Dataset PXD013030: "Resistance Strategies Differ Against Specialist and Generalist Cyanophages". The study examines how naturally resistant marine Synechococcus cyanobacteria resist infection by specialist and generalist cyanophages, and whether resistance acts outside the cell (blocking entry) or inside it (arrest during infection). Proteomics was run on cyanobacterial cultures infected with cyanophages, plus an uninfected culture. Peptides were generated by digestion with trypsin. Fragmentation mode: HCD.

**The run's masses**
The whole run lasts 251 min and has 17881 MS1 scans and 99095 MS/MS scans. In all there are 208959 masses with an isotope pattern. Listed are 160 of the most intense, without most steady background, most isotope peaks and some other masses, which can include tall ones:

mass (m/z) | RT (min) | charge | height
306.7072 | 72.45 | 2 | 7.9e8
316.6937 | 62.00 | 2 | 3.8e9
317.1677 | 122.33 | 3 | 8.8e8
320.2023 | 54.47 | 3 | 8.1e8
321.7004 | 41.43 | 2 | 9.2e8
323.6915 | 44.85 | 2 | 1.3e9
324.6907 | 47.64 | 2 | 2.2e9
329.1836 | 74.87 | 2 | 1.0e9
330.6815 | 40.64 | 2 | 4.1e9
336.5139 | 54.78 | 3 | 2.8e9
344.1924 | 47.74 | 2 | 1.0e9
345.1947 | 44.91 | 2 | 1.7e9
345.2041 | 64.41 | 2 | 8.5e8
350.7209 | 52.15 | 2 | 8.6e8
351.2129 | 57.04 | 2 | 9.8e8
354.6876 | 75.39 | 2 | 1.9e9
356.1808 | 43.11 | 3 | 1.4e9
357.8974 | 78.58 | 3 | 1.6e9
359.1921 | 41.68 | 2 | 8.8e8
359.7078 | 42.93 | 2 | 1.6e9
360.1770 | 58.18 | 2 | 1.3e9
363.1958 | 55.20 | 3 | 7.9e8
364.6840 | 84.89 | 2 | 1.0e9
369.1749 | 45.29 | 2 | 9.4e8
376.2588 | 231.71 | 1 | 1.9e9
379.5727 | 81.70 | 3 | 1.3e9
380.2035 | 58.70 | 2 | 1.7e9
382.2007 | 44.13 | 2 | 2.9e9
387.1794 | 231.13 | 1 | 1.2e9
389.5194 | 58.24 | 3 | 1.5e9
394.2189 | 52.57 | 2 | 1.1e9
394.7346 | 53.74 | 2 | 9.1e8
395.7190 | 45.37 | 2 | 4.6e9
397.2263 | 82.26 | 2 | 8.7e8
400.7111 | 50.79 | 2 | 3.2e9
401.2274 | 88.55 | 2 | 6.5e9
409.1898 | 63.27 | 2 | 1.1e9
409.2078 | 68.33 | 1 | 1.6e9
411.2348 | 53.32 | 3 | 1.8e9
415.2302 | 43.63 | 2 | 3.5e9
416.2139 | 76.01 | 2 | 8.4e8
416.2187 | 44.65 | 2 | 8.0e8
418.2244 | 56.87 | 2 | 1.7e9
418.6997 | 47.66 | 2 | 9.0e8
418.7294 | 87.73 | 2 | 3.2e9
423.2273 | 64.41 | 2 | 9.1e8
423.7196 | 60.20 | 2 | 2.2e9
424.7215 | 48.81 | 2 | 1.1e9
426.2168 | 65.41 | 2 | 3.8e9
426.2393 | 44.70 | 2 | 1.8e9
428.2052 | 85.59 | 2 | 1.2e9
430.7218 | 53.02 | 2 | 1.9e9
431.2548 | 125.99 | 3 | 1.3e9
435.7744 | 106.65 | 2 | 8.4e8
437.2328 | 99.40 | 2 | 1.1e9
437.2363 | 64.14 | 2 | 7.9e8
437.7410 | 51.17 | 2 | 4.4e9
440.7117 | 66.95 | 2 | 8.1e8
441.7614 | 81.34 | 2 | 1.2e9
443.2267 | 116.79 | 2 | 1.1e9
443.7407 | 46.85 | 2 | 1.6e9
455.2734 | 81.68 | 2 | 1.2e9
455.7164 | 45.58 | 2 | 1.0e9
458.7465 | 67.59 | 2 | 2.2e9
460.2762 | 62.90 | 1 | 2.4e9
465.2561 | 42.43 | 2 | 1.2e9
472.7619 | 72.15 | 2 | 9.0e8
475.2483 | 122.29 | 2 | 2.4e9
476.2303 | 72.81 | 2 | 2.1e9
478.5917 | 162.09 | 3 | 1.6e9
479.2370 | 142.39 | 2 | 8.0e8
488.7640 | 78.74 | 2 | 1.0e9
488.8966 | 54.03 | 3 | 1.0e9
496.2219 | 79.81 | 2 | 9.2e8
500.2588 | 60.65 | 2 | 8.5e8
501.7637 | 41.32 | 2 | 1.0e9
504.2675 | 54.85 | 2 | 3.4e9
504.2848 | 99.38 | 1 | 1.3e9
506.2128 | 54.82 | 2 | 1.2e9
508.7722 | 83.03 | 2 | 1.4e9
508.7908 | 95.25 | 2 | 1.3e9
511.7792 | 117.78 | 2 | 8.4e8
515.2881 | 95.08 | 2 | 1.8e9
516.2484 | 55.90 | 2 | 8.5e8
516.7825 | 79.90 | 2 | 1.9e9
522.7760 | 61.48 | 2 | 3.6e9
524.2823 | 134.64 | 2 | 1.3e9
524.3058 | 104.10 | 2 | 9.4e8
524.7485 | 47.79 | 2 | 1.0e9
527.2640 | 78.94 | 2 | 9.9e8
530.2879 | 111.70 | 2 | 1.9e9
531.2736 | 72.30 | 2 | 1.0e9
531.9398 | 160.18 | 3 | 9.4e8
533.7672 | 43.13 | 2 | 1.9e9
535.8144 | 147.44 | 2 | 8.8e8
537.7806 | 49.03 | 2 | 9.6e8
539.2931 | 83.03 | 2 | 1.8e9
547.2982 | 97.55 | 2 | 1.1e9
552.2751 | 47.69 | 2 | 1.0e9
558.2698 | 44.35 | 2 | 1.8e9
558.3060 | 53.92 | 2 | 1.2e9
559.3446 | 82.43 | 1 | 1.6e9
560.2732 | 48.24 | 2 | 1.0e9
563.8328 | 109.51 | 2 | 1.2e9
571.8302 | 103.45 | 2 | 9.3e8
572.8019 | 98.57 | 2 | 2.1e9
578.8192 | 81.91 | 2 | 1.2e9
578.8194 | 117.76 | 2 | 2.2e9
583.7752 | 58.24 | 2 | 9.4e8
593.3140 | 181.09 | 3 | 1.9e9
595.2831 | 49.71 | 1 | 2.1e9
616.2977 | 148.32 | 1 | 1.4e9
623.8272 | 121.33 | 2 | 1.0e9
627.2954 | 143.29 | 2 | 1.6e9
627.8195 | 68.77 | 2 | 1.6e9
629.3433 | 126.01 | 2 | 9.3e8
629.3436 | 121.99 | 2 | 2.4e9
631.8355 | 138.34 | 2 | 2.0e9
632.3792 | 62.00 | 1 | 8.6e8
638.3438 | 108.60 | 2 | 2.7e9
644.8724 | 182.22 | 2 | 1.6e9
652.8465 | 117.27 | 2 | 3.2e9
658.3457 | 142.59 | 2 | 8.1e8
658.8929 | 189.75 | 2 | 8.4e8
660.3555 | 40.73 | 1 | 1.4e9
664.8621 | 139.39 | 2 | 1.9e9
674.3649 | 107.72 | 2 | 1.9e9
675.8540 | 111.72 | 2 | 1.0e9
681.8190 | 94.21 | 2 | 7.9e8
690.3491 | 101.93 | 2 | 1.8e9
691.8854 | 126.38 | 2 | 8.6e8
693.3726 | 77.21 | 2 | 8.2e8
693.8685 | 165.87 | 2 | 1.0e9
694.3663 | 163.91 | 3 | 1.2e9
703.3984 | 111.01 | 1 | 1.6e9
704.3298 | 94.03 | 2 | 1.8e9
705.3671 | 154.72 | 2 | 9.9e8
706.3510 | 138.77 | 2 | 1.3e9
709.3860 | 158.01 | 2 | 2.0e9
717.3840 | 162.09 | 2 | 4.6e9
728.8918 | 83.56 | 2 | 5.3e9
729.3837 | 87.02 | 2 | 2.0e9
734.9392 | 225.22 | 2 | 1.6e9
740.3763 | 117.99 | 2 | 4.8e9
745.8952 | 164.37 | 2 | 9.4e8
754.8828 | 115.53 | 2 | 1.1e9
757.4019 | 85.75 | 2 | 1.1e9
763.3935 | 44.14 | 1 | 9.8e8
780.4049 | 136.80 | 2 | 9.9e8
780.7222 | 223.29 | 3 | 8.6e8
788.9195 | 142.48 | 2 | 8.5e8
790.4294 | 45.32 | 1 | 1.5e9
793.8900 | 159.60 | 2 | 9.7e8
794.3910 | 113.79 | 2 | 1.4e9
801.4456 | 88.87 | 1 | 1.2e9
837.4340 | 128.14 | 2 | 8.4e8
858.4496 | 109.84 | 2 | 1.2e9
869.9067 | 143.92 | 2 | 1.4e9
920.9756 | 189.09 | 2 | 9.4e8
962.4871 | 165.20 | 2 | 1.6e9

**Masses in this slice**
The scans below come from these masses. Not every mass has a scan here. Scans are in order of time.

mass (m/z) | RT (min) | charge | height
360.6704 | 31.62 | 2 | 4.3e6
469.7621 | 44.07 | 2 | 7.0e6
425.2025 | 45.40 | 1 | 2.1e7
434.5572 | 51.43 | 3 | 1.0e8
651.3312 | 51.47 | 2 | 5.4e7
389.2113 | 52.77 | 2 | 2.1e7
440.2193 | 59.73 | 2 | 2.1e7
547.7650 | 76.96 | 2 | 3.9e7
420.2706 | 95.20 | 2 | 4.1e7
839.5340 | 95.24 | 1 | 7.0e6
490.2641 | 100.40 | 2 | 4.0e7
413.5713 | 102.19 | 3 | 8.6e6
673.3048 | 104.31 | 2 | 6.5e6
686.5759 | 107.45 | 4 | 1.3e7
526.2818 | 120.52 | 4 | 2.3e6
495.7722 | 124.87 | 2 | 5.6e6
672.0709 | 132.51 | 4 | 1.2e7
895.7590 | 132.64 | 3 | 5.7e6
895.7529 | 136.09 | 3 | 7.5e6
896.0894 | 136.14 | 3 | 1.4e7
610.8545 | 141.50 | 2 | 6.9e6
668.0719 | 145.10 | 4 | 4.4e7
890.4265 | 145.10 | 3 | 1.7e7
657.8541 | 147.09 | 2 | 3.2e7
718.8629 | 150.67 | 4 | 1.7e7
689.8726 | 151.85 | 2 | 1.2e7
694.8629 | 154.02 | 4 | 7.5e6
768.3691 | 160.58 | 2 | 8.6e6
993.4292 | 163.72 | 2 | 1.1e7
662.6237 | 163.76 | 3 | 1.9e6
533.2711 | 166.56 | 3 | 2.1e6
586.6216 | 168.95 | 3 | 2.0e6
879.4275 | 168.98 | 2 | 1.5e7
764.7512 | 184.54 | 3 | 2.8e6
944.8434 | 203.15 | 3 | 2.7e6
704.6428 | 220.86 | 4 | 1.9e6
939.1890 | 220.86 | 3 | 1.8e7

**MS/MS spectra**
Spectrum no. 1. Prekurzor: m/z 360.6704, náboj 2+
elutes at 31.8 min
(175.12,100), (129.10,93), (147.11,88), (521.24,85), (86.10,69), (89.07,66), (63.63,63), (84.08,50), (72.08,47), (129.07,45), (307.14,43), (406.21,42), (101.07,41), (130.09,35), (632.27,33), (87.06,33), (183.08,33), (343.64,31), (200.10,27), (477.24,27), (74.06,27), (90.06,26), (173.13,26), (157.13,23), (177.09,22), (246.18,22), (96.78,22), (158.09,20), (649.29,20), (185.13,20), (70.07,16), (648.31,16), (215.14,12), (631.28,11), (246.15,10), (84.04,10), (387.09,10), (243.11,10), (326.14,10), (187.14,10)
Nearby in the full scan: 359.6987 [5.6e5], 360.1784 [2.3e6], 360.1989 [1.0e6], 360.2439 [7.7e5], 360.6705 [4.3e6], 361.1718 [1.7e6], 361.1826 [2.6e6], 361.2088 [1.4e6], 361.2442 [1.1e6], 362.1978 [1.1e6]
Interpretation: AGN(+0.98)AVC(+57.02)K (95%)
Fragment annotation: 147.11 [y1+], 307.14 [y2+], 406.21 [y3+], 649.29 [y6+], 129.07 [b2+], 129.10 [y1-H2O+], 130.09 [y1-NH3+], 632.27 [y6-NH3+], 101.07 [a2+], 72.08 [Imm-V], 84.08 [Imm-K-NH3]

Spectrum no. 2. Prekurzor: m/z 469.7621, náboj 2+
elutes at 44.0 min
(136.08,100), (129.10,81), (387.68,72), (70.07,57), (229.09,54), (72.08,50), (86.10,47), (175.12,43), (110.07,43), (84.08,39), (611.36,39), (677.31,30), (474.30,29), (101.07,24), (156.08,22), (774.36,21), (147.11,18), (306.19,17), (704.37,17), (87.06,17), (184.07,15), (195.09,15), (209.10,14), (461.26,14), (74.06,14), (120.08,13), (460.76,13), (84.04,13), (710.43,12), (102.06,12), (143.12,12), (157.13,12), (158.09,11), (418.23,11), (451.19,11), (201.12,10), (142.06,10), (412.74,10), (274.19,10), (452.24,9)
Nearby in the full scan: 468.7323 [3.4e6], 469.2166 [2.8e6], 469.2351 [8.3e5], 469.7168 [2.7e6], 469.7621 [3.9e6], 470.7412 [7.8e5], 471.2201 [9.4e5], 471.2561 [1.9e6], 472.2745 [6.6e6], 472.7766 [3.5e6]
Interpretation: (+57.02)-GNVHTVVR (85%)
Fragment annotation: 175.12 [y1+], 274.19 [y2+], 474.30 [y4+], 611.36 [y5+], 306.19 [y5++], 710.43 [y6+], 412.74 [y7++], 229.09 [b2+], 158.09 [y1-NH3+], 87.06 [a1+], 460.76 [prec-H2O++], 72.08 [Imm-V], 74.06 [Imm-T], 110.07 [Imm-H], 461.26 [prec-H2O++ isotope]

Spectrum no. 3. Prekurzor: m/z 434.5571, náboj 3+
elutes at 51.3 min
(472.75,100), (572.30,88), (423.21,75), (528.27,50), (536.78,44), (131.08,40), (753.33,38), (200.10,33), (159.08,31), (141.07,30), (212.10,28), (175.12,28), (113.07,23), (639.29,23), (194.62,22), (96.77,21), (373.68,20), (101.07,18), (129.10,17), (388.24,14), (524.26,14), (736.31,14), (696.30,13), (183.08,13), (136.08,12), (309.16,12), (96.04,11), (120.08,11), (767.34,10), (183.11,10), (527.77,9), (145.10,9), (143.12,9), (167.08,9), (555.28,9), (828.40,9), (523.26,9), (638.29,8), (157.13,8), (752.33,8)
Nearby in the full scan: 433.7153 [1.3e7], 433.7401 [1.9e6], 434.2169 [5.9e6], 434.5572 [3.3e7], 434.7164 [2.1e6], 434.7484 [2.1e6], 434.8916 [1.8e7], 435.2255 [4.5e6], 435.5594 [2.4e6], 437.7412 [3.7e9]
Interpretation: GTAQVVENDGRR (99%)
Fragment annotation: 175.12 [y1+], 388.24 [y3+], 194.62 [y3++], 309.16 [y5++], 373.68 [y6++], 423.21 [y7++], 472.75 [y8++], 536.78 [y9++], 572.30 [y10++], 159.08 [b2+], 828.40 [y7-NH3+], 527.77 [y9-H2O++], 528.27 [y9-NH3++], 141.07 [b2-H2O+], 212.10 [b3-H2O+], 131.08 [a2+], 200.10 [internal AQ], 101.07 [Imm-Q]

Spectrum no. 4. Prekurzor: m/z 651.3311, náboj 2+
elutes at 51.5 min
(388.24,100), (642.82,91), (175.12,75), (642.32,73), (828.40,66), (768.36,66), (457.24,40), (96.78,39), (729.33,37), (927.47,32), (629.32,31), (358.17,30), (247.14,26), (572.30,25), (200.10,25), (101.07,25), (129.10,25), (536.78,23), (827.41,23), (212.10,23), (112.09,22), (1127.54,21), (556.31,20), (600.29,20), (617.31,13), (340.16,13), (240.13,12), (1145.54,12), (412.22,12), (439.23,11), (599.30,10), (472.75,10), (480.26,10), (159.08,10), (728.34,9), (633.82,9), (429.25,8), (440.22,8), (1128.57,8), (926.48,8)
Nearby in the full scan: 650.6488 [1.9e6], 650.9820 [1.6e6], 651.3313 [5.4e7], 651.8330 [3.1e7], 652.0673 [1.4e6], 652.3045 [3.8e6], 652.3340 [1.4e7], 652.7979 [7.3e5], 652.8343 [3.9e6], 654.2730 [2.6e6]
The same neutral mass as scan 3, in a different charge state and at about the same time. The peaks in common include scan 3's b2+, y1+, y3+, y8++, y9++ and y10++.
Interpretation: GTAQVVENDGRR (99%)
Fragment annotation: 175.12 [y1+], 388.24 [y3+], 617.31 [y5+], 472.75 [y8++], 536.78 [y9++], 572.30 [y10++], 159.08 [b2+], 358.17 [b4+], 457.24 [b5+], 556.31 [b6+], 1127.54 [b11+], 599.30 [y5-H2O+], 600.29 [y5-NH3+], 728.34 [y6-H2O+], 729.33 [y6-NH3+], 827.41 [y7-H2O+], 828.40 [y7-NH3+], 926.48 [y8-H2O+], 927.47 [y8-NH3+], 212.10 [b3-H2O+], 340.16 [b4-H2O+], 439.23 [b5-H2O+], 440.22 [b5-NH3+], 429.25 [a5+], 642.32 [prec-H2O++], 642.82 [prec-NH3++], 200.10 [internal AQ], 101.07 [Imm-Q], 112.09 [Imm-R-NH3]

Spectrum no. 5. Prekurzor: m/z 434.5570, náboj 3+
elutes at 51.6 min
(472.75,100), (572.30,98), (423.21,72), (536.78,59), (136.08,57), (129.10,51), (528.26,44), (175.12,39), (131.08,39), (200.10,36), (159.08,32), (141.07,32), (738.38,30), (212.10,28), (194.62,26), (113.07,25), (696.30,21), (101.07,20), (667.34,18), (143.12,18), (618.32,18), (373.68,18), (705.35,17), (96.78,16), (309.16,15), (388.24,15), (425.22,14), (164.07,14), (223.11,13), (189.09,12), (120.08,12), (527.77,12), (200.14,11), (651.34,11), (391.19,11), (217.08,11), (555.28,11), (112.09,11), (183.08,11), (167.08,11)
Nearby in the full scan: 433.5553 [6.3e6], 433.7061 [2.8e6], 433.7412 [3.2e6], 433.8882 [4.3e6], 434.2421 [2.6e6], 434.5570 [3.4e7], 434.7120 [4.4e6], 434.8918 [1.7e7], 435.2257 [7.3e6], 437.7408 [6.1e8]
The same precursor as scan 3 and at about the same time. The peaks in common include that scan's y3+, y3++, y5++, y6++, y7++, y8++, y9++ and y10++.
Interpretation: GTAQVVENDGRR (99%)
Fragment annotation: 175.12 [y1+], 388.24 [y3+], 194.62 [y3++], 309.16 [y5++], 373.68 [y6++], 423.21 [y7++], 472.75 [y8++], 536.78 [y9++], 572.30 [y10++], 159.08 [b2+], 527.77 [y9-H2O++], 528.26 [y9-NH3++], 141.07 [b2-H2O+], 212.10 [b3-H2O+], 667.34 [b7-H2O+], 131.08 [a2+], 200.10 [internal AQ], 101.07 [Imm-Q], 112.09 [Imm-R-NH3]

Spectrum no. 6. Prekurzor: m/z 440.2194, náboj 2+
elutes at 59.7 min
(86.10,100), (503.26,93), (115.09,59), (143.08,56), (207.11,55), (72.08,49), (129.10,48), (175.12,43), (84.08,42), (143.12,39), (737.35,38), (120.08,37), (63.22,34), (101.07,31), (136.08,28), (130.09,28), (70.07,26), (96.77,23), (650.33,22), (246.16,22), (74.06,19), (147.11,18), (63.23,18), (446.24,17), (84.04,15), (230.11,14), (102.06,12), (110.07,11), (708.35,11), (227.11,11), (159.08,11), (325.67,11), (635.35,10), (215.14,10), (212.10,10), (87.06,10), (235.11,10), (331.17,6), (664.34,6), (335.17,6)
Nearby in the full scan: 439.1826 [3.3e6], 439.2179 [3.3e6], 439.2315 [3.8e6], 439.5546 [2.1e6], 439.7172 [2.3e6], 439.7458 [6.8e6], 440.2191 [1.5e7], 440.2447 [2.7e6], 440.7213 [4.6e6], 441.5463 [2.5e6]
Interpretation: AASFGAEAR (99%)
Fragment annotation: 175.12 [y1+], 246.16 [y2+], 446.24 [y4+], 503.26 [y5+], 650.33 [y6+], 325.67 [y6++], 737.35 [y7+], 143.08 [b2+], 230.11 [b3+], 212.10 [b3-H2O+], 115.09 [a2+], 84.04 [Imm-E-H2O], 102.06 [Imm-E], 120.08 [Imm-F]

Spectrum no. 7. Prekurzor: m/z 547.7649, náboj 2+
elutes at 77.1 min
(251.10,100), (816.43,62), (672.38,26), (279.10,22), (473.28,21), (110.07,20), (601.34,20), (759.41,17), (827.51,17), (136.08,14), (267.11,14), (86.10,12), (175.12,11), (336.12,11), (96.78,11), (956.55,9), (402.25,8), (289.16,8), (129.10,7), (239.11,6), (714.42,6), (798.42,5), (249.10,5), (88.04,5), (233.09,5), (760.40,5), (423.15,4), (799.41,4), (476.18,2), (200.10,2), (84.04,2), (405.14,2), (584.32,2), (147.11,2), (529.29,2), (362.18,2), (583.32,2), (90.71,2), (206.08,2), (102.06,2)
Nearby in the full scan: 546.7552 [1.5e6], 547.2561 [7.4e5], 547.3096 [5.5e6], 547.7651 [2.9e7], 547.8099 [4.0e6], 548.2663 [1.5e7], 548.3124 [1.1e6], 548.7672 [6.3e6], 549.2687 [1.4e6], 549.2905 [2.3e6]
Interpretation: DYGSAQALNR (99%)
Fragment annotation: 175.12 [y1+], 289.16 [y2+], 402.25 [y3+], 473.28 [y4+], 601.34 [y5+], 672.38 [y6+], 759.41 [y7+], 816.43 [y8+], 279.10 [b2+], 336.12 [b3+], 423.15 [b4+], 584.32 [y5-NH3+], 798.42 [y8-H2O+], 405.14 [b4-H2O+], 476.18 [b5-H2O+], 88.04 [a1+], 251.10 [a2+], 200.10 [internal AQ], 84.04 [Imm-Q-NH3], 86.10 [Imm-L/I], 136.08 [Imm-Y]

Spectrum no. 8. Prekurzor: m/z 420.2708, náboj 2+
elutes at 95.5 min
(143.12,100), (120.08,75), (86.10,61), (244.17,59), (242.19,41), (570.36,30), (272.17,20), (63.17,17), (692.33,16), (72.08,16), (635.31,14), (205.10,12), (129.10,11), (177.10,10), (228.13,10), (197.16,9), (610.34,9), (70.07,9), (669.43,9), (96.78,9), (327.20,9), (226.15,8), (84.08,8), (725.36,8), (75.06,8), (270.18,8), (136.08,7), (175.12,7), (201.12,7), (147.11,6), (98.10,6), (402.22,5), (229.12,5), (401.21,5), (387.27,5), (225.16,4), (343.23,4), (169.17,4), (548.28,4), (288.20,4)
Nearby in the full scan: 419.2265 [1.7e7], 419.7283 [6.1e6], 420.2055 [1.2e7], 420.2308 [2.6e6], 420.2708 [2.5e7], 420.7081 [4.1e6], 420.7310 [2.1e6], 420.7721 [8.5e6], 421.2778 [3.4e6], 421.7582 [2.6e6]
Interpretation: (+57.02)-IVGGIVPK (90%)
Fragment annotation: 147.11 [y1+], 244.17 [y2+], 343.23 [y3+], 570.36 [y6+], 669.43 [y7+], 270.18 [b2+], 327.20 [b3+], 129.10 [y1-H2O+], 226.15 [y2-H2O+], 143.12 [a1+], 242.19 [a2+], 228.13 [internal GGI], 70.07 [Imm-P], 72.08 [Imm-V], 84.08 [Imm-K-NH3], 86.10 [Imm-L/I]

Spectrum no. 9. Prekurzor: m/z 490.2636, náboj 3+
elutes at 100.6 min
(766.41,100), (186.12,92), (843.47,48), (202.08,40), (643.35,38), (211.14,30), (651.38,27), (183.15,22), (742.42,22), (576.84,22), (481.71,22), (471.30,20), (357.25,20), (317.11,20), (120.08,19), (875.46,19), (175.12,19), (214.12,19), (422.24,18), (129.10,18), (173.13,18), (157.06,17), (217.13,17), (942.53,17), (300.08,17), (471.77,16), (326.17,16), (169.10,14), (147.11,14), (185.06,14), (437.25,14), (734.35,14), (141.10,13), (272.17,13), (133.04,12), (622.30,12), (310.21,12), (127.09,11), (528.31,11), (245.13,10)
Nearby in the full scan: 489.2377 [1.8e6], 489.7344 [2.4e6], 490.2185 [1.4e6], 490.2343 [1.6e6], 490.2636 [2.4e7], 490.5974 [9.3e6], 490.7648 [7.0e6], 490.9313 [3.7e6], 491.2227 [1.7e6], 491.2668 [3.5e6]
Interpretation: SNDPLVTVGDAKPR (99%)
Fragment annotation: 175.12 [y1+], 272.17 [y2+], 471.30 [y4+], 643.35 [y6+], 742.42 [y7+], 843.47 [y8+], 422.24 [y8++], 942.53 [y9+], 471.77 [y9++], 528.31 [y10++], 576.84 [y11++], 202.08 [b2+], 317.11 [b3+], 185.06 [b2-NH3+], 300.08 [b3-NH3+], 310.21 [internal PLV], 326.17 [internal DPL]

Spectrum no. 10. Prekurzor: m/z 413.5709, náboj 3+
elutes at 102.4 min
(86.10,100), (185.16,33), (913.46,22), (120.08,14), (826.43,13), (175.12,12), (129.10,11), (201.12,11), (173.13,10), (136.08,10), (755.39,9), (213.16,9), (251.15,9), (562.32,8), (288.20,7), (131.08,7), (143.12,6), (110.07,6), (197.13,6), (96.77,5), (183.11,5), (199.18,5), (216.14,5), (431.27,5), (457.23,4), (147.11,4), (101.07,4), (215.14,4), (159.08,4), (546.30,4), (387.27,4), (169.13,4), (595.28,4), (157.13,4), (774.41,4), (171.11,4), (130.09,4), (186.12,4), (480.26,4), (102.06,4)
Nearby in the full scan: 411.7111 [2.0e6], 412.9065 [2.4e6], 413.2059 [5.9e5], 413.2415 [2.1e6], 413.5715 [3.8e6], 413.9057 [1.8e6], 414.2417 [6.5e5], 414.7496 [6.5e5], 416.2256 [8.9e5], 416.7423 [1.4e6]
Interpretation: LHLVDLDGAKR picked at isotope +2 (60%)
Fragment annotation: 175.12 [y1+], 431.27 [y4+], 216.14 [y4++], 546.30 [y5+], 774.41 [y7+], 562.32 [y10++], 251.15 [b2+], 86.10 [Imm-L/I], 110.07 [Imm-H]

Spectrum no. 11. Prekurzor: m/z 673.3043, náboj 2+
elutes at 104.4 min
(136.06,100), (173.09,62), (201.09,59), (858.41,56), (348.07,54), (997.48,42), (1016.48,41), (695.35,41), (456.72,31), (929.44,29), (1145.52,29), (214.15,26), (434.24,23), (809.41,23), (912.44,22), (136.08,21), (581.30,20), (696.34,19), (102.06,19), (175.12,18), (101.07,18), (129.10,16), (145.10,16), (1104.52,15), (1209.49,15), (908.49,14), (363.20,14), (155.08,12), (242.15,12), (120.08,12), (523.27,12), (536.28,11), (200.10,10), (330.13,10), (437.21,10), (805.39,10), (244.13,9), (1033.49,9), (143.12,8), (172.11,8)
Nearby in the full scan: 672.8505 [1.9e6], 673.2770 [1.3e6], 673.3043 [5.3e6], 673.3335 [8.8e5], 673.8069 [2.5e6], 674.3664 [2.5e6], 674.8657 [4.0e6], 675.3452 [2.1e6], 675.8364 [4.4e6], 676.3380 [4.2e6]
Interpretation: AEESAYNFASTR (99%)
Fragment annotation: 175.12 [y1+], 363.20 [y3+], 434.24 [y4+], 581.30 [y5+], 695.35 [y6+], 858.41 [y7+], 929.44 [y8+], 1016.48 [y9+], 1145.52 [y10+], 201.09 [b2+], 330.13 [b3+], 173.09 [a2+], 102.06 [Imm-E], 120.08 [Imm-F], 136.08 [Imm-Y]

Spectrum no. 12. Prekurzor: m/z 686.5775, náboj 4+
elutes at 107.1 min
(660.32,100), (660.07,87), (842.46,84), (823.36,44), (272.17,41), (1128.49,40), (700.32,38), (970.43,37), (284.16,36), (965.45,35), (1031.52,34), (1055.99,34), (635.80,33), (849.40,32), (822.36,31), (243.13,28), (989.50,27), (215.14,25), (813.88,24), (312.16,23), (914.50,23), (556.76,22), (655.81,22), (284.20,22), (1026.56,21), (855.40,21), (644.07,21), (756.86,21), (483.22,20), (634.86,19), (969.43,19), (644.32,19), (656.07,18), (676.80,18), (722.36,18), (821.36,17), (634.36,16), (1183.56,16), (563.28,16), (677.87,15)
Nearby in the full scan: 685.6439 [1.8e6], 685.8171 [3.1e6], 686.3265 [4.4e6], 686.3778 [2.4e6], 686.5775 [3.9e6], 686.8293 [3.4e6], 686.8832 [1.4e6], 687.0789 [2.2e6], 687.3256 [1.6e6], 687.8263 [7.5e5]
Interpretation: (+42.01)-M(+15.99)DLSKPSTQANLESAFGGESM(+15.99)ANRK (85%); else M(+15.99)DLSK(+42.01)PSTQANLESAFGGESM(+15.99)ANRK (5%)
Positional isomers that this scan does not fully resolve.
Fragment annotation (best match): 722.36 [y6+], 965.45 [y9+], 483.22 [y9++], 556.76 [y10++], 1183.56 [y11+], 635.80 [y12++], 700.32 [y13++], 756.86 [y14++], 813.88 [y15++], 849.40 [y16++], 1055.99 [y20++], 1128.49 [b21++]

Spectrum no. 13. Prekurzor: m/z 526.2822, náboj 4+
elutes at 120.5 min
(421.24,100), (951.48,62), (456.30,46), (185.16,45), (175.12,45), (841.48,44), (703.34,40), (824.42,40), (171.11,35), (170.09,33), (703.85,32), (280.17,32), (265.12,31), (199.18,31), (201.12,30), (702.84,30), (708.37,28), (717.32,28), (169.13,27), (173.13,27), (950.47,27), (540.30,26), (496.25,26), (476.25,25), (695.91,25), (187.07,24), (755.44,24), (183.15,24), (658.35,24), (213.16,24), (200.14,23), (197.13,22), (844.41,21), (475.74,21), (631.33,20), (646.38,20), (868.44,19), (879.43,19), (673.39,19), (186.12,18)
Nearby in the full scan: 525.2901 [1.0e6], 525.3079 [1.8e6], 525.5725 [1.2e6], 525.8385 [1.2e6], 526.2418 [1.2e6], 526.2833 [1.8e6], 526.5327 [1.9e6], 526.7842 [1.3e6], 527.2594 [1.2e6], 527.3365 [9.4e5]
Interpretation: AKPVPVTTATWAC(+57.02)STDKLR (60%)
Fragment annotation: 175.12 [y1+], 879.43 [y7+], 950.47 [y8+], 475.74 [y8++], 200.14 [b2+], 476.25 [y8++ isotope]

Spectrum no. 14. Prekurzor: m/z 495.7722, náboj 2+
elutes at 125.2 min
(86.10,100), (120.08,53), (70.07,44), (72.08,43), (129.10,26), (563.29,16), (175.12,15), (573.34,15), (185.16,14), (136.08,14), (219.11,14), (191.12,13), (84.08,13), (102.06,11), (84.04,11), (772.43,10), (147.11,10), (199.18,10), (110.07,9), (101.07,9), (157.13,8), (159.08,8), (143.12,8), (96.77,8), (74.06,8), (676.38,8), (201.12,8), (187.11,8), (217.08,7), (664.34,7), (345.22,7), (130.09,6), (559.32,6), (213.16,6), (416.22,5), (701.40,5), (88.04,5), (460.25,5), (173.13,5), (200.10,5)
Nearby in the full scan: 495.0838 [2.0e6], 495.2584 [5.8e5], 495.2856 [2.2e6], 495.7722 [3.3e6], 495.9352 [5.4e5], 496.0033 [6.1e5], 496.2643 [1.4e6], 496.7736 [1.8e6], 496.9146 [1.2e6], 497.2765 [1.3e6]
Interpretation: FAAQLDGLR (99%)
Fragment annotation: 175.12 [y1+], 345.22 [y3+], 460.25 [y4+], 573.34 [y5+], 701.40 [y6+], 772.43 [y7+], 219.11 [b2+], 191.12 [a2+], 200.10 [internal AQ], 84.04 [Imm-Q-NH3], 86.10 [Imm-L/I], 88.04 [Imm-D], 101.07 [Imm-Q], 120.08 [Imm-F]

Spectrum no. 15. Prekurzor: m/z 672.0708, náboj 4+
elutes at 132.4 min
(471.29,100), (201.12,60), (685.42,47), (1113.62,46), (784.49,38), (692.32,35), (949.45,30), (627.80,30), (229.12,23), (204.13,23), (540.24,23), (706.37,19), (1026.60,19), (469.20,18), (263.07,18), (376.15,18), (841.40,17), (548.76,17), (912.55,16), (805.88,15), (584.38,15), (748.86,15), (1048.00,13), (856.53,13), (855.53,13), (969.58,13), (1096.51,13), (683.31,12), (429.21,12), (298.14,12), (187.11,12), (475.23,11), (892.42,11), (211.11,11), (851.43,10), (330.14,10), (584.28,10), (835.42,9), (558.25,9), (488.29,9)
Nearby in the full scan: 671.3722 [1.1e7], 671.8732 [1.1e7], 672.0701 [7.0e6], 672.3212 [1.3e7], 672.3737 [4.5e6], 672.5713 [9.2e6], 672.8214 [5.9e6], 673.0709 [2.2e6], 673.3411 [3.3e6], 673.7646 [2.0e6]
Interpretation: M(+15.99)DLSKPSTQANLESAFGGESMANRK (99%)
Fragment annotation: 488.29 [y4+], 706.37 [y6+], 892.42 [y8+], 949.45 [y9+], 475.23 [y9++], 1096.51 [y10+], 548.76 [y10++], 584.28 [y11++], 627.80 [y12++], 692.32 [y13++], 748.86 [y14++], 805.88 [y15++], 841.40 [y16++], 1048.00 [y20++], 263.07 [b2+], 376.15 [b3+], 683.31 [y13-H2O++]

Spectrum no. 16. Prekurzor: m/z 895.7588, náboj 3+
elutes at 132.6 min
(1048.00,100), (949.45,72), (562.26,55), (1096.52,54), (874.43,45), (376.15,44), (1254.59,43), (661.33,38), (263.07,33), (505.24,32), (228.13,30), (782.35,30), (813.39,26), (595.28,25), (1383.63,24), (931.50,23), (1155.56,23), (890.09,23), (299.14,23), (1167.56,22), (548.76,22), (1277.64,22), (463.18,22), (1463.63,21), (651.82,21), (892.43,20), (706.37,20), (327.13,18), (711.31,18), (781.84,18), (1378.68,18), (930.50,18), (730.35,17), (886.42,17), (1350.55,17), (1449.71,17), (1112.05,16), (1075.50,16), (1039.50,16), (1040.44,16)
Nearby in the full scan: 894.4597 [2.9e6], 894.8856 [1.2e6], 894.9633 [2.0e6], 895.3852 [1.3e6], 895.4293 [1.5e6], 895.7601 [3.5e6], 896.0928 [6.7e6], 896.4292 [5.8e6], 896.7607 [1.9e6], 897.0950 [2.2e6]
The same neutral mass as scan 15, in a different charge state and at about the same time. Shared peaks include that scan's b2+, b3+, y6+, y8+, y9+, y10+, y10++ and y20++.
Interpretation: M(+15.99)DLSKPSTQANLESAFGGESMANRK (99%)
Fragment annotation: 706.37 [y6+], 892.43 [y8+], 949.45 [y9+], 1096.52 [y10+], 548.76 [y10++], 1167.56 [y11+], 1254.59 [y12+], 1383.63 [y13+], 1048.00 [y20++], 1112.05 [y21++], 1155.56 [y22++], 263.07 [b2+], 376.15 [b3+], 463.18 [b4+], 1075.50 [b10+], 595.28 [b11++], 651.82 [b12++], 874.43 [y8-H2O+], 890.09 [prec-NH3+++], 228.13 [internal NL]

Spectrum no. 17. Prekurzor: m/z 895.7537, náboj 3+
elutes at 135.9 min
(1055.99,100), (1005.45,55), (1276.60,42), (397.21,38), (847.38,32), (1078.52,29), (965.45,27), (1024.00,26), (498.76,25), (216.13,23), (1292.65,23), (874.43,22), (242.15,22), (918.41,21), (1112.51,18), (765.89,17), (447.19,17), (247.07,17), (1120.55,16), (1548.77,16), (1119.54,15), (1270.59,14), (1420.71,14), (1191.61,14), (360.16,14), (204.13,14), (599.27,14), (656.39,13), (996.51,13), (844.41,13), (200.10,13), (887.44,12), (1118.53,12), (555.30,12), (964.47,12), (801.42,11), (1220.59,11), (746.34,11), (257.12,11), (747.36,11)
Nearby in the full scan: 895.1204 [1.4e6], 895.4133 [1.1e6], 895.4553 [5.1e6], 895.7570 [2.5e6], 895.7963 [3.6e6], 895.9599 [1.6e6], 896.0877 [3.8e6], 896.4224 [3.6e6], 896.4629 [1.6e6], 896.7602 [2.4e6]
Interpretation: MDLSKPSTQANLESAFGGESM(+15.99)ANRK (90%)
Fragment annotation: 965.45 [y9+], 1112.51 [y10+], 1270.59 [y12+], 1055.99 [y20++], 247.07 [b2+], 360.16 [b3+], 447.19 [b4+], 1024.00 [y20-CH4SO++], 874.43 [prec-CH4SO+++]

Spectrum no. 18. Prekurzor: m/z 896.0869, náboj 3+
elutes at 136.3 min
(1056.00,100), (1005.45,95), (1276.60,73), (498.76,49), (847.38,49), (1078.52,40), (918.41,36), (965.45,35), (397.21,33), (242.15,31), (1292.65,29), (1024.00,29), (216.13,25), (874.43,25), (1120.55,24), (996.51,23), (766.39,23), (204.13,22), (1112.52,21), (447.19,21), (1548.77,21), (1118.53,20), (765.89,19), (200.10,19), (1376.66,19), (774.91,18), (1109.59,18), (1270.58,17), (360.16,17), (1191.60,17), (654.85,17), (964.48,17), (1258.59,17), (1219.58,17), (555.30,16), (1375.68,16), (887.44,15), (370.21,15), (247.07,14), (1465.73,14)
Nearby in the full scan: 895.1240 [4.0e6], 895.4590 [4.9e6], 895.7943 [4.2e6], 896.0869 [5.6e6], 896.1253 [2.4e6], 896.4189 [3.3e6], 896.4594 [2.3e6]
Interpretation: MDLSKPSTQANLESAFGGESM(+15.99)ANRK picked at isotope +1 (70%); else MDLSKPSTQAN(+0.98)LESAFGGESM(+15.99)ANRK (5%)
The 1 Da shift has two readings: isotope or deamidation.
Fragment annotation (best match): 965.45 [y9+], 1112.52 [y10+], 1270.58 [y12+], 1056.00 [y20++], 247.07 [b2+], 360.16 [b3+], 447.19 [b4+], 1024.00 [y20-CH4SO++], 874.43 [prec-CH4SO+++]

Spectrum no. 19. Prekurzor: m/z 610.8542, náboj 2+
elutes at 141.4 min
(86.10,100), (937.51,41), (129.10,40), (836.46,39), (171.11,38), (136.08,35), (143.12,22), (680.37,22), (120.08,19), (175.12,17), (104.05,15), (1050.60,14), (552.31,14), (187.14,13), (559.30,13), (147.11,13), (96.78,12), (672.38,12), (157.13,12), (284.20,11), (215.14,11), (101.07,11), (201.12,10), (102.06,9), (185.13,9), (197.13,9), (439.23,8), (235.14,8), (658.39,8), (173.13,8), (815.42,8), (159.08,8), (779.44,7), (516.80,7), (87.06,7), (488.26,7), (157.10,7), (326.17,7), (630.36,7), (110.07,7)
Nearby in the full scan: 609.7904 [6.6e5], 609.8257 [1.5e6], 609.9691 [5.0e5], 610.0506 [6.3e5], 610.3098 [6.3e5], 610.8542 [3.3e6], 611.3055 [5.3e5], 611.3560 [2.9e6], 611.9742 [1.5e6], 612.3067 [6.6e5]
Interpretation: VALTGVQLTYR (99%)
Fragment annotation: 175.12 [y1+], 439.23 [y3+], 552.31 [y4+], 680.37 [y5+], 779.44 [y6+], 836.46 [y7+], 937.51 [y8+], 1050.60 [y9+], 171.11 [b2+], 284.20 [b3+], 516.80 [y9-H2O++], 143.12 [a2+], 129.10 [internal GV-CO], 157.10 [internal GV], 157.13 [internal AL-CO], 159.08 [internal TG], 185.13 [internal AL], 187.14 [internal LT-CO], 197.13 [internal LT-H2O], 215.14 [internal LT], 86.10 [Imm-L/I], 101.07 [Imm-Q], 136.08 [Imm-Y]

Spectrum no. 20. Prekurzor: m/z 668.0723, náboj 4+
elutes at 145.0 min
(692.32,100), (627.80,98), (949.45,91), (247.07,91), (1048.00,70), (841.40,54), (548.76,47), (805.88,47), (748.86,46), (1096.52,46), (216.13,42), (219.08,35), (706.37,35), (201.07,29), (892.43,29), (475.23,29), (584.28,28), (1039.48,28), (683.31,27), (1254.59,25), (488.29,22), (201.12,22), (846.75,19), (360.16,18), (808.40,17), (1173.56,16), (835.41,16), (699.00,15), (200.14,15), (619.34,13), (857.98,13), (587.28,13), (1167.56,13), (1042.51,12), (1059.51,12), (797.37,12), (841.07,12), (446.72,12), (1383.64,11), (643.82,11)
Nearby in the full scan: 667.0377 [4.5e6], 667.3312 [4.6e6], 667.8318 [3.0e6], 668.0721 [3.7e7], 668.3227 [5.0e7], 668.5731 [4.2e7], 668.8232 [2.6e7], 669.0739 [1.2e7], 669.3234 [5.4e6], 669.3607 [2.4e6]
Against scan 17, the neutral mass is about 15.98 Da lighter. Recurring here: scan 17's b2+ and b3+. Moved by the same mass, divided by the ion's charge: scan 17's y9+ to 949.45, y10+ to 1096.52, y12+ to 1254.59, y20++ to 1048.00.
Interpretation: MDLSKPSTQANLESAFGGESMANRK (99%)
Fragment annotation: 488.29 [y4+], 619.34 [y5+], 706.37 [y6+], 835.41 [y7+], 892.43 [y8+], 446.72 [y8++], 949.45 [y9+], 475.23 [y9++], 1096.52 [y10+], 548.76 [y10++], 1167.56 [y11+], 584.28 [y11++], 1254.59 [y12+], 627.80 [y12++], 1383.64 [y13+], 692.32 [y13++], 748.86 [y14++], 805.88 [y15++], 841.40 [y16++], 1048.00 [y20++], 699.00 [y20+++], 808.40 [y23+++], 846.75 [y24+++], 247.07 [b2+], 360.16 [b3+], 1059.51 [b10+], 1173.56 [b11+], 587.28 [b11++], 643.82 [b12++], 683.31 [y13-H2O++], 797.37 [y15-NH3++], 1039.48 [y20-NH3++], 219.08 [a2+], 201.12 [internal LS], 216.13 [internal SK]

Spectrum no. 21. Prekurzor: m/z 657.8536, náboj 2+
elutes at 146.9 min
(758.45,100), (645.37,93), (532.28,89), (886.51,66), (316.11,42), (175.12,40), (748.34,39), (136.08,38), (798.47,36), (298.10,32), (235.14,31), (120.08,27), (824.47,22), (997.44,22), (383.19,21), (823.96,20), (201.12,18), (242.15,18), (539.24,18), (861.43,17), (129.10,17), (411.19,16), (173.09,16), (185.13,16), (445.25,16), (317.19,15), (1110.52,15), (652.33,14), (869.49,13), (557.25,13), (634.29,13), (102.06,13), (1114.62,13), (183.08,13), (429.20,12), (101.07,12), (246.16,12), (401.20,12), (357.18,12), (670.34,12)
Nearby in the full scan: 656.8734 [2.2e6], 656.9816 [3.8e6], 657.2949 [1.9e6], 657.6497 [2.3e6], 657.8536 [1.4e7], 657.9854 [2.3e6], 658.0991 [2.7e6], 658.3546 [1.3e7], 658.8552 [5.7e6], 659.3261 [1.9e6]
Interpretation: EADLQLLSQAAR (99%)
Fragment annotation: 175.12 [y1+], 246.16 [y2+], 317.19 [y3+], 445.25 [y4+], 532.28 [y5+], 645.37 [y6+], 758.45 [y7+], 886.51 [y8+], 1114.62 [y10+], 316.11 [b3+], 429.20 [b4+], 557.25 [b5+], 670.34 [b6+], 183.08 [b2-H2O+], 298.10 [b3-H2O+], 411.19 [b4-H2O+], 539.24 [b5-H2O+], 652.33 [b6-H2O+], 102.06 [a1+], 173.09 [a2+], 401.20 [a4+], 201.12 [internal LS], 242.15 [internal LQ], 357.18 [internal DLQ], 101.07 [Imm-Q]

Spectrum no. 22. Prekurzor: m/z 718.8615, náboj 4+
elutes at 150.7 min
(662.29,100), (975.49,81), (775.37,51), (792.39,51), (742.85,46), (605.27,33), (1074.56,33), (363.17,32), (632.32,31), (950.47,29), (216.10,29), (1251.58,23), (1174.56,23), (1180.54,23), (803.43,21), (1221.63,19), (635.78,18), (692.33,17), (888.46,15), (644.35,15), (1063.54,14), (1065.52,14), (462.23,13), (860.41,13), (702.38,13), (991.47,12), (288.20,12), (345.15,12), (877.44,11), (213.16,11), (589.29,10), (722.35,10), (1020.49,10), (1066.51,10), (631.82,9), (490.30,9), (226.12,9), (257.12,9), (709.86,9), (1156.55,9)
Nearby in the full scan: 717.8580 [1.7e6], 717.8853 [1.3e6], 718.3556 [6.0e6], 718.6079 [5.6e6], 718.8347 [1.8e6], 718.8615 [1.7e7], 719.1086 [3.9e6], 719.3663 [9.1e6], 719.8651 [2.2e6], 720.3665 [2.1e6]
Interpretation: TNTKIDIEDSGIVTIASHDGAAADEAQK picked at isotope +2 (90%)
Fragment annotation: 860.41 [y9+], 635.78 [y13++], 692.33 [y14++], 742.85 [y15++], 792.39 [y16++], 877.44 [y18++], 216.10 [b2+], 1174.56 [b11+], 1156.55 [b11-H2O+]

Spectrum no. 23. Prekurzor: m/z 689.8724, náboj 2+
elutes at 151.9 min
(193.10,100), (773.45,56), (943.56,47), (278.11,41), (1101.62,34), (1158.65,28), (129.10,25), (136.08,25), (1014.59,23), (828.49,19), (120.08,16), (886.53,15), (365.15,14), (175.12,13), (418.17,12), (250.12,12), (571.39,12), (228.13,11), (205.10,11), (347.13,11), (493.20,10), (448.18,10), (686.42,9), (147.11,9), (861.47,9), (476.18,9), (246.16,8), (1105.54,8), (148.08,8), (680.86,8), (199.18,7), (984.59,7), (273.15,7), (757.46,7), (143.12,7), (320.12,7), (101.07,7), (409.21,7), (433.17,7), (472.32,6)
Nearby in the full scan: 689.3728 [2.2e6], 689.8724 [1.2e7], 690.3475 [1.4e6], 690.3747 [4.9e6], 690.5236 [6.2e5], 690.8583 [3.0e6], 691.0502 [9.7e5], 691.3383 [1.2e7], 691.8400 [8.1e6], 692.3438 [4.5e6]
Interpretation: (+57.02)-YGSAGISDVLIAR (85%)
Fragment annotation: 175.12 [y1+], 246.16 [y2+], 472.32 [y4+], 571.39 [y5+], 686.42 [y6+], 773.45 [y7+], 886.53 [y8+], 943.56 [y9+], 1014.59 [y10+], 1101.62 [y11+], 1158.65 [y12+], 278.11 [b2+], 365.15 [b3+], 493.20 [b5+], 347.13 [b3-H2O+], 418.17 [b4-H2O+], 193.10 [a1+], 250.12 [a2+], 136.08 [Imm-Y]

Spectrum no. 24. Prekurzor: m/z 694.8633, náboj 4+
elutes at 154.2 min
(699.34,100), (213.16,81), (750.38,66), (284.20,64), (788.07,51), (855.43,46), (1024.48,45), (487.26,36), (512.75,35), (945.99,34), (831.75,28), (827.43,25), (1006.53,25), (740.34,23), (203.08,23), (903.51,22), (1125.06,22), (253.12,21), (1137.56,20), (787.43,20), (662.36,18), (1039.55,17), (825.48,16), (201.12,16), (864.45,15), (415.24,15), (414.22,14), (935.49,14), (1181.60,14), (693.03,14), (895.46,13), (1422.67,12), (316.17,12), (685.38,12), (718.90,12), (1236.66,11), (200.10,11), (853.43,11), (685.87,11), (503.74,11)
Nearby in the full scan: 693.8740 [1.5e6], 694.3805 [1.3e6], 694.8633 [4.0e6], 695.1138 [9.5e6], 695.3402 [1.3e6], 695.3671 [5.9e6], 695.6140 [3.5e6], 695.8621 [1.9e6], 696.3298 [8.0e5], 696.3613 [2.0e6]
Interpretation: VLAMLGDSVTTDHISPAGAIKPDSPAGR (99%)
Fragment annotation: 487.26 [y5+], 699.34 [y7+], 827.43 [y8+], 414.22 [y8++], 1236.66 [y13+], 662.36 [y14++], 718.90 [y15++], 787.43 [y16++], 895.46 [y18++], 945.99 [y19++], 693.03 [y21+++], 1125.06 [y23++], 750.38 [y23+++], 1181.60 [y24++], 788.07 [y24+++], 831.75 [y25+++], 855.43 [y26+++], 213.16 [b2+], 284.20 [b3+], 415.24 [b4+], 1039.55 [b21++], 200.10 [internal AGA], 201.12 [internal VT], 203.08 [internal AM], 316.17 [internal LAM]

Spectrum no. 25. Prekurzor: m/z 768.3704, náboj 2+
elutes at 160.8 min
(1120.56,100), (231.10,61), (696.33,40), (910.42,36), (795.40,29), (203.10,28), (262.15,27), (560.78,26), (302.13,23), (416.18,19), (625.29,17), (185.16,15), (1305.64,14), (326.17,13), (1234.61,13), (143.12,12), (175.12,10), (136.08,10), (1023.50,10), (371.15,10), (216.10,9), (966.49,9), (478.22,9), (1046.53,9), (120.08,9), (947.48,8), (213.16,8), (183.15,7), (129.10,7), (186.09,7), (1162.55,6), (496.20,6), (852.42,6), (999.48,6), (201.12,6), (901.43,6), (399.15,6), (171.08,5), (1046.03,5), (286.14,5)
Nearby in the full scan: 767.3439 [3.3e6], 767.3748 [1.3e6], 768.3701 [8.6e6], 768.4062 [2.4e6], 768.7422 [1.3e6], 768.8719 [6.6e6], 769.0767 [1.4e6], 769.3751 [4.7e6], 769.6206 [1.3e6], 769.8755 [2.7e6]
Interpretation: TEANPLDVAFTDSR (99%)
Fragment annotation: 175.12 [y1+], 262.15 [y2+], 478.22 [y4+], 625.29 [y5+], 696.33 [y6+], 795.40 [y7+], 910.42 [y8+], 1023.50 [y9+], 1120.56 [y10+], 560.78 [y10++], 1234.61 [y11+], 1305.64 [y12+], 231.10 [b2+], 302.13 [b3+], 416.18 [b4+], 399.15 [b4-NH3+], 496.20 [b5-NH3+], 203.10 [a2+], 186.09 [internal AN], 286.14 [internal DVA], 326.17 [internal PLD], 120.08 [Imm-F]

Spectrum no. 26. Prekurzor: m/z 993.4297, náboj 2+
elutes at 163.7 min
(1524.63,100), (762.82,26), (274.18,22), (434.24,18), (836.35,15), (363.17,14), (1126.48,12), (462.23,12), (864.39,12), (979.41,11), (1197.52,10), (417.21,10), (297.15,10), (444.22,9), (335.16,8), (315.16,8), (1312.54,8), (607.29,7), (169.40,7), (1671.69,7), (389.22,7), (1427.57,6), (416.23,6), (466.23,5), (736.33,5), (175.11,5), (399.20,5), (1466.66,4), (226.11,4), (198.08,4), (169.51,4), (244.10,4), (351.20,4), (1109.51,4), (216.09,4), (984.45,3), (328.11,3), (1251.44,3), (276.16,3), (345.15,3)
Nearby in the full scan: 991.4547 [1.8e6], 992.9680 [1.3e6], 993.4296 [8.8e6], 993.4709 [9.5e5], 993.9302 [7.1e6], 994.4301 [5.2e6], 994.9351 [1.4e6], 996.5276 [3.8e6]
Interpretation: VGSAFPDDAFDQESMDVR (99%)
Fragment annotation: 389.22 [y3+], 607.29 [y5+], 736.33 [y6+], 864.39 [y7+], 979.41 [y8+], 1126.48 [y9+], 1197.52 [y10+], 1312.54 [y11+], 1427.57 [y12+], 1524.63 [y13+], 762.82 [y13++], 1671.69 [y14+], 836.35 [y14++], 462.23 [b5+], 444.22 [b5-H2O+], 434.24 [a5+], 363.17 [internal GSAF]

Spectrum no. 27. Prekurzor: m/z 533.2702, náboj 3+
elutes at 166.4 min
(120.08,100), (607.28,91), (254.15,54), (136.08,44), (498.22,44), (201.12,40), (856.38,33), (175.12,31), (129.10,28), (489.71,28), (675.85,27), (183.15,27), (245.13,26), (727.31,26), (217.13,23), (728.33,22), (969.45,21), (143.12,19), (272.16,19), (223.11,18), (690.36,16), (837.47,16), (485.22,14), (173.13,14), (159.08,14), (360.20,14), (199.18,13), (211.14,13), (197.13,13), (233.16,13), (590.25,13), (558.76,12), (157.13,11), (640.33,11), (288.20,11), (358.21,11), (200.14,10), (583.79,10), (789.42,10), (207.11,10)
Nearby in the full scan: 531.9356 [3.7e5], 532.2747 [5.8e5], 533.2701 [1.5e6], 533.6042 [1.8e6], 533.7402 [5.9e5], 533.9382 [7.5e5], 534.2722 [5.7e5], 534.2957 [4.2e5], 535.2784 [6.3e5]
Interpretation: ASLIPFLEHDDANR (99%)
Fragment annotation: 175.12 [y1+], 360.20 [y3+], 590.25 [y5+], 727.31 [y6+], 485.22 [y8++], 558.76 [y9++], 607.28 [y10++], 159.08 [b2+], 272.16 [b3+], 254.15 [b3-H2O+], 173.13 [internal SL-CO], 183.15 [internal IP-CO], 201.12 [internal SL], 211.14 [internal IP], 217.13 [internal PF-CO], 245.13 [internal PF], 358.21 [internal IPF], 120.08 [Imm-F]

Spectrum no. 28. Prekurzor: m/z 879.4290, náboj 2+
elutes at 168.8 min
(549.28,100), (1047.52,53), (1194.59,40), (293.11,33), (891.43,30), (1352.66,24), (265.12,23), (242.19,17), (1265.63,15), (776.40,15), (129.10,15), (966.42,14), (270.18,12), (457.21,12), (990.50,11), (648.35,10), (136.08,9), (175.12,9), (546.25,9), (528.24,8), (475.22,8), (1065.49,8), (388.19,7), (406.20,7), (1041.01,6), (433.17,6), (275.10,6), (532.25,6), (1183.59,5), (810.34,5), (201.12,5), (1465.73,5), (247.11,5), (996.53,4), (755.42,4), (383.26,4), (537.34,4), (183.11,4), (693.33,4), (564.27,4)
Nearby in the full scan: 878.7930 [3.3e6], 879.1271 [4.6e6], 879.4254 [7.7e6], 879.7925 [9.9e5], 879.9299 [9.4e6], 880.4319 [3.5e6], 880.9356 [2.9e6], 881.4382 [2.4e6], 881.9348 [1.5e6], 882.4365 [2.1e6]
Interpretation: EYLSAFGVDQVPYNR (99%)
Fragment annotation: 175.12 [y1+], 549.28 [y4+], 648.35 [y5+], 776.40 [y6+], 891.43 [y7+], 990.50 [y8+], 1047.52 [y9+], 1194.59 [y10+], 1265.63 [y11+], 1352.66 [y12+], 1465.73 [y13+], 293.11 [b2+], 406.20 [b3+], 564.27 [b5+], 532.25 [y4-NH3+], 275.10 [b2-H2O+], 388.19 [b3-H2O+], 475.22 [b4-H2O+], 546.25 [b5-H2O+], 693.33 [b6-H2O+], 265.12 [a2+], 183.11 [internal LS-H2O], 201.12 [internal LS], 136.08 [Imm-Y]

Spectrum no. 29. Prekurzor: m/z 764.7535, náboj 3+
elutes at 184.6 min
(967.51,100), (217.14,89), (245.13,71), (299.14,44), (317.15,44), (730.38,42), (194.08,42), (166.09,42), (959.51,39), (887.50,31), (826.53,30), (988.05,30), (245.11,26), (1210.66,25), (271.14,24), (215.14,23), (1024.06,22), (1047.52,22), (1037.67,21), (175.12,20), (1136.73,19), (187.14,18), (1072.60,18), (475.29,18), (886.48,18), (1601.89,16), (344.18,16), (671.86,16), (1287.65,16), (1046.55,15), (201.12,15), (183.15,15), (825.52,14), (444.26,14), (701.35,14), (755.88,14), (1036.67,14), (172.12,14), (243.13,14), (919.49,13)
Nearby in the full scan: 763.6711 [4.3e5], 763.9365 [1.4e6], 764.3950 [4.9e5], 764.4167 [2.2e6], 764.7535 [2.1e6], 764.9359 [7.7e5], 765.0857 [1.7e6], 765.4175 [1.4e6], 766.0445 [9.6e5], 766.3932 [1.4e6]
Interpretation: MIIPANINHTGLEPMAIGIASK picked at isotope +1 (60%)
Fragment annotation: 475.29 [y5+], 887.50 [y9+], 444.26 [y9++], 967.51 [y19++], 1024.06 [y20++], 245.13 [b2+], 201.12 [y4-NH3++], 217.14 [a2+]

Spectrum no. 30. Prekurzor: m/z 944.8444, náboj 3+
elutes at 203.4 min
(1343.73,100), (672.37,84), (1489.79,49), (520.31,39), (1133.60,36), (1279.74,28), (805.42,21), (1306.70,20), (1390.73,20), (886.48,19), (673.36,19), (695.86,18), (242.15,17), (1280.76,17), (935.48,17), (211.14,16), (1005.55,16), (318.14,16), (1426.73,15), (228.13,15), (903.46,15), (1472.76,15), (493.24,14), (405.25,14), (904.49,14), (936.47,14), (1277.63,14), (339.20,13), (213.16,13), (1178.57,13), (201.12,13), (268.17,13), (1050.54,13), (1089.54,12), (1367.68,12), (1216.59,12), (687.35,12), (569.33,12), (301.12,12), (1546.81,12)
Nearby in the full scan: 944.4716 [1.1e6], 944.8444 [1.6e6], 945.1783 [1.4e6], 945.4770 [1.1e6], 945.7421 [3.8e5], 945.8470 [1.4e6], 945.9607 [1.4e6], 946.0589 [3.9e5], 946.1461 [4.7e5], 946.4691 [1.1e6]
Interpretation: VLN(+0.98)GLKETYNSLGVPIGATVQAIQAM(+15.99)K (70%); else VLNGLKETYN(+0.98)SLGVPIGATVQAIQAM(+15.99)K (15%)
Positional isomers that this scan does not fully resolve.
Fragment annotation (best match): 493.24 [y4+], 805.42 [y7+], 904.49 [y8+], 1005.55 [y9+], 1343.73 [y13+], 672.37 [y13++], 213.16 [b2+], 1390.73 [b13+], 695.86 [b13++], 1489.79 [b14+], 1279.74 [y13-CH4SO+], 687.35 [b13-NH3++], 1472.76 [b14-NH3+], 201.12 [internal SL], 211.14 [internal PI], 228.13 [internal VQ], 242.15 [internal IQ], 268.17 [internal PIG], 339.20 [internal PIGA]

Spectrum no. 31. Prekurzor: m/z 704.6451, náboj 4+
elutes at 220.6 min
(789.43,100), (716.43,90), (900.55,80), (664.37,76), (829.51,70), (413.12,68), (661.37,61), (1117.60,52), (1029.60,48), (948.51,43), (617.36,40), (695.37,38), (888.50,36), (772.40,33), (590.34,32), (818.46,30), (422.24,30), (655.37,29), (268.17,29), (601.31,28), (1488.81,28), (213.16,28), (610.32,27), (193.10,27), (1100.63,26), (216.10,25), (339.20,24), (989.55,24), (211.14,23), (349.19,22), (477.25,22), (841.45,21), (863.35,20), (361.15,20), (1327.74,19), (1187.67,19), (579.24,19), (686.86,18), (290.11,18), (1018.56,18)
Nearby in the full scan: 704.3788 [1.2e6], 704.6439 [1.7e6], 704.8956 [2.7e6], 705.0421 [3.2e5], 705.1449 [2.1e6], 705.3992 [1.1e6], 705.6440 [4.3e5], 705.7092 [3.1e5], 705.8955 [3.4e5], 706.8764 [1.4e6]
Interpretation: VLNGLKETYNSLGVPIGATVQAIQAMK (90%)
Fragment annotation: 349.19 [y3+], 477.25 [y4+], 590.34 [y5+], 661.37 [y6+], 789.43 [y7+], 888.50 [y8+], 989.55 [y9+], 1117.60 [y11+], 1327.74 [y13+], 664.37 [y13++], 213.16 [b2+], 1018.56 [b9+], 610.32 [b11++], 695.37 [b13++], 1488.81 [b14+], 772.40 [y7-NH3+], 655.37 [y13-H2O++], 601.31 [b11-H2O++], 686.86 [b13-NH3++], 211.14 [internal PI], 268.17 [internal PIG], 339.20 [internal PIGA]
Probable second peptide in the scan: GYSAEAIVDTILR, 2+, precursor 704.38. Ions: 617.36 [y5+], 716.43 [y6+], 829.51 [y7+], 900.55 [y8+], 1029.60 [y9+], 1100.63 [y10+], 1187.67 [y11+]

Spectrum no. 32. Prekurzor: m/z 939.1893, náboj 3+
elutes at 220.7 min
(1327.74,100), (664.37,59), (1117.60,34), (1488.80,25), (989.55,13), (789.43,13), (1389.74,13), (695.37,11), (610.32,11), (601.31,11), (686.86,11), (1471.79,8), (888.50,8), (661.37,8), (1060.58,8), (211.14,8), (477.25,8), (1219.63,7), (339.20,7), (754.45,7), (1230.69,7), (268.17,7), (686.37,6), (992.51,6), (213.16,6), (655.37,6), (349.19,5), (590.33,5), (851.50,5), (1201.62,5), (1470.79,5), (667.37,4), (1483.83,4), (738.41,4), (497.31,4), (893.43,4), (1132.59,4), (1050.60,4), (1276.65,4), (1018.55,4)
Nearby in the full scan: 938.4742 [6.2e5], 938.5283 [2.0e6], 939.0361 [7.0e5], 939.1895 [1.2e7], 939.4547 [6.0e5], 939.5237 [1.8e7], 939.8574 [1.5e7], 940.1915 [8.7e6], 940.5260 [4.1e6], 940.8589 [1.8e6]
Same neutral mass as scan 31, in a different charge state and at about the same time. Recurring here: that scan's y5+, y6+, y7+, y8+, y9+, y11+, y13+ and y13++.
Interpretation: VLNGLKETYNSLGVPIGATVQAIQAMK (90%)
Fragment annotation: 349.19 [y3+], 477.25 [y4+], 590.33 [y5+], 661.37 [y6+], 789.43 [y7+], 888.50 [y8+], 989.55 [y9+], 1060.58 [y10+], 1117.60 [y11+], 1230.69 [y12+], 1327.74 [y13+], 664.37 [y13++], 1483.83 [y15+], 213.16 [b2+], 497.31 [b5+], 754.45 [b7+], 1018.55 [b9+], 1132.59 [b10+], 1219.63 [b11+], 610.32 [b11++], 1389.74 [b13+], 695.37 [b13++], 1488.80 [b14+], 655.37 [y13-H2O++], 1201.62 [b11-H2O+], 601.31 [b11-H2O++], 686.37 [b13-H2O++], 686.86 [b13-NH3++], 1470.79 [b14-H2O+], 1471.79 [b14-NH3+], 211.14 [internal PI], 268.17 [internal PIG], 339.20 [internal PIGA]

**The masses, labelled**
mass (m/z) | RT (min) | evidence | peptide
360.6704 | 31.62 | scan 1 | AGN(+0.98)AVC(+57.02)K
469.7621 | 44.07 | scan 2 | (+57.02)-GNVHTVVR
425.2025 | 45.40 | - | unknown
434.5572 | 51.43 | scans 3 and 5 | GTAQVVENDGRR
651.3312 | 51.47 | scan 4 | GTAQVVENDGRR
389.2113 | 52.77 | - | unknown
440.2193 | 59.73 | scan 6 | AASFGAEAR
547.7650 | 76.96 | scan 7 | DYGSAQALNR
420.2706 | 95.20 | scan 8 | (+57.02)-IVGGIVPK
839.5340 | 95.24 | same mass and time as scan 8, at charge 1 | (+57.02)-IVGGIVPK
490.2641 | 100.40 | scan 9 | SNDPLVTVGDAKPR
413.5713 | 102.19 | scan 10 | LHLVDLDGAKR picked at isotope +2 (uncertain)
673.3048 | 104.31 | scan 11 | AEESAYNFASTR
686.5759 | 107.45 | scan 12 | (+42.01)-M(+15.99)DLSKPSTQANLESAFGGESM(+15.99)ANRK (site uncertain)
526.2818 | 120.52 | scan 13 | AKPVPVTTATWAC(+57.02)STDKLR (uncertain)
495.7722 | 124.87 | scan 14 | FAAQLDGLR
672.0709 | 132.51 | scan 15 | M(+15.99)DLSKPSTQANLESAFGGESMANRK
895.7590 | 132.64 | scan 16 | M(+15.99)DLSKPSTQANLESAFGGESMANRK
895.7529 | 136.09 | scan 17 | MDLSKPSTQANLESAFGGESM(+15.99)ANRK
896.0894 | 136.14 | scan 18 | MDLSKPSTQANLESAFGGESM(+15.99)ANRK picked at isotope +1 (uncertain)
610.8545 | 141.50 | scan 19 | VALTGVQLTYR
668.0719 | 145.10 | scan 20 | MDLSKPSTQANLESAFGGESMANRK
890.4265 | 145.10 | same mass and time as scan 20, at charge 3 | MDLSKPSTQANLESAFGGESMANRK
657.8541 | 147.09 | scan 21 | EADLQLLSQAAR
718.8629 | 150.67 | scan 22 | TNTKIDIEDSGIVTIASHDGAAADEAQK picked at isotope +2
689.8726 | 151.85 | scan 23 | (+57.02)-YGSAGISDVLIAR
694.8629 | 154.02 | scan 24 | VLAMLGDSVTTDHISPAGAIKPDSPAGR
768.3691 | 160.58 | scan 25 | TEANPLDVAFTDSR
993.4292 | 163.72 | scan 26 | VGSAFPDDAFDQESMDVR
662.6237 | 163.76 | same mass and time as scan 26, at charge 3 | VGSAFPDDAFDQESMDVR
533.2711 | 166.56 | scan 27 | ASLIPFLEHDDANR
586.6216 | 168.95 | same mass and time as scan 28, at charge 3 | EYLSAFGVDQVPYNR
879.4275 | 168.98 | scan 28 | EYLSAFGVDQVPYNR
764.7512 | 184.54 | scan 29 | MIIPANINHTGLEPMAIGIASK picked at isotope +1 (uncertain)
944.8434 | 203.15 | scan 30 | VLN(+0.98)GLKETYNSLGVPIGATVQAIQAM(+15.99)K (site uncertain)
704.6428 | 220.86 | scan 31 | VLNGLKETYNSLGVPIGATVQAIQAMK
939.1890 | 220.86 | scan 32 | VLNGLKETYNSLGVPIGATVQAIQAMK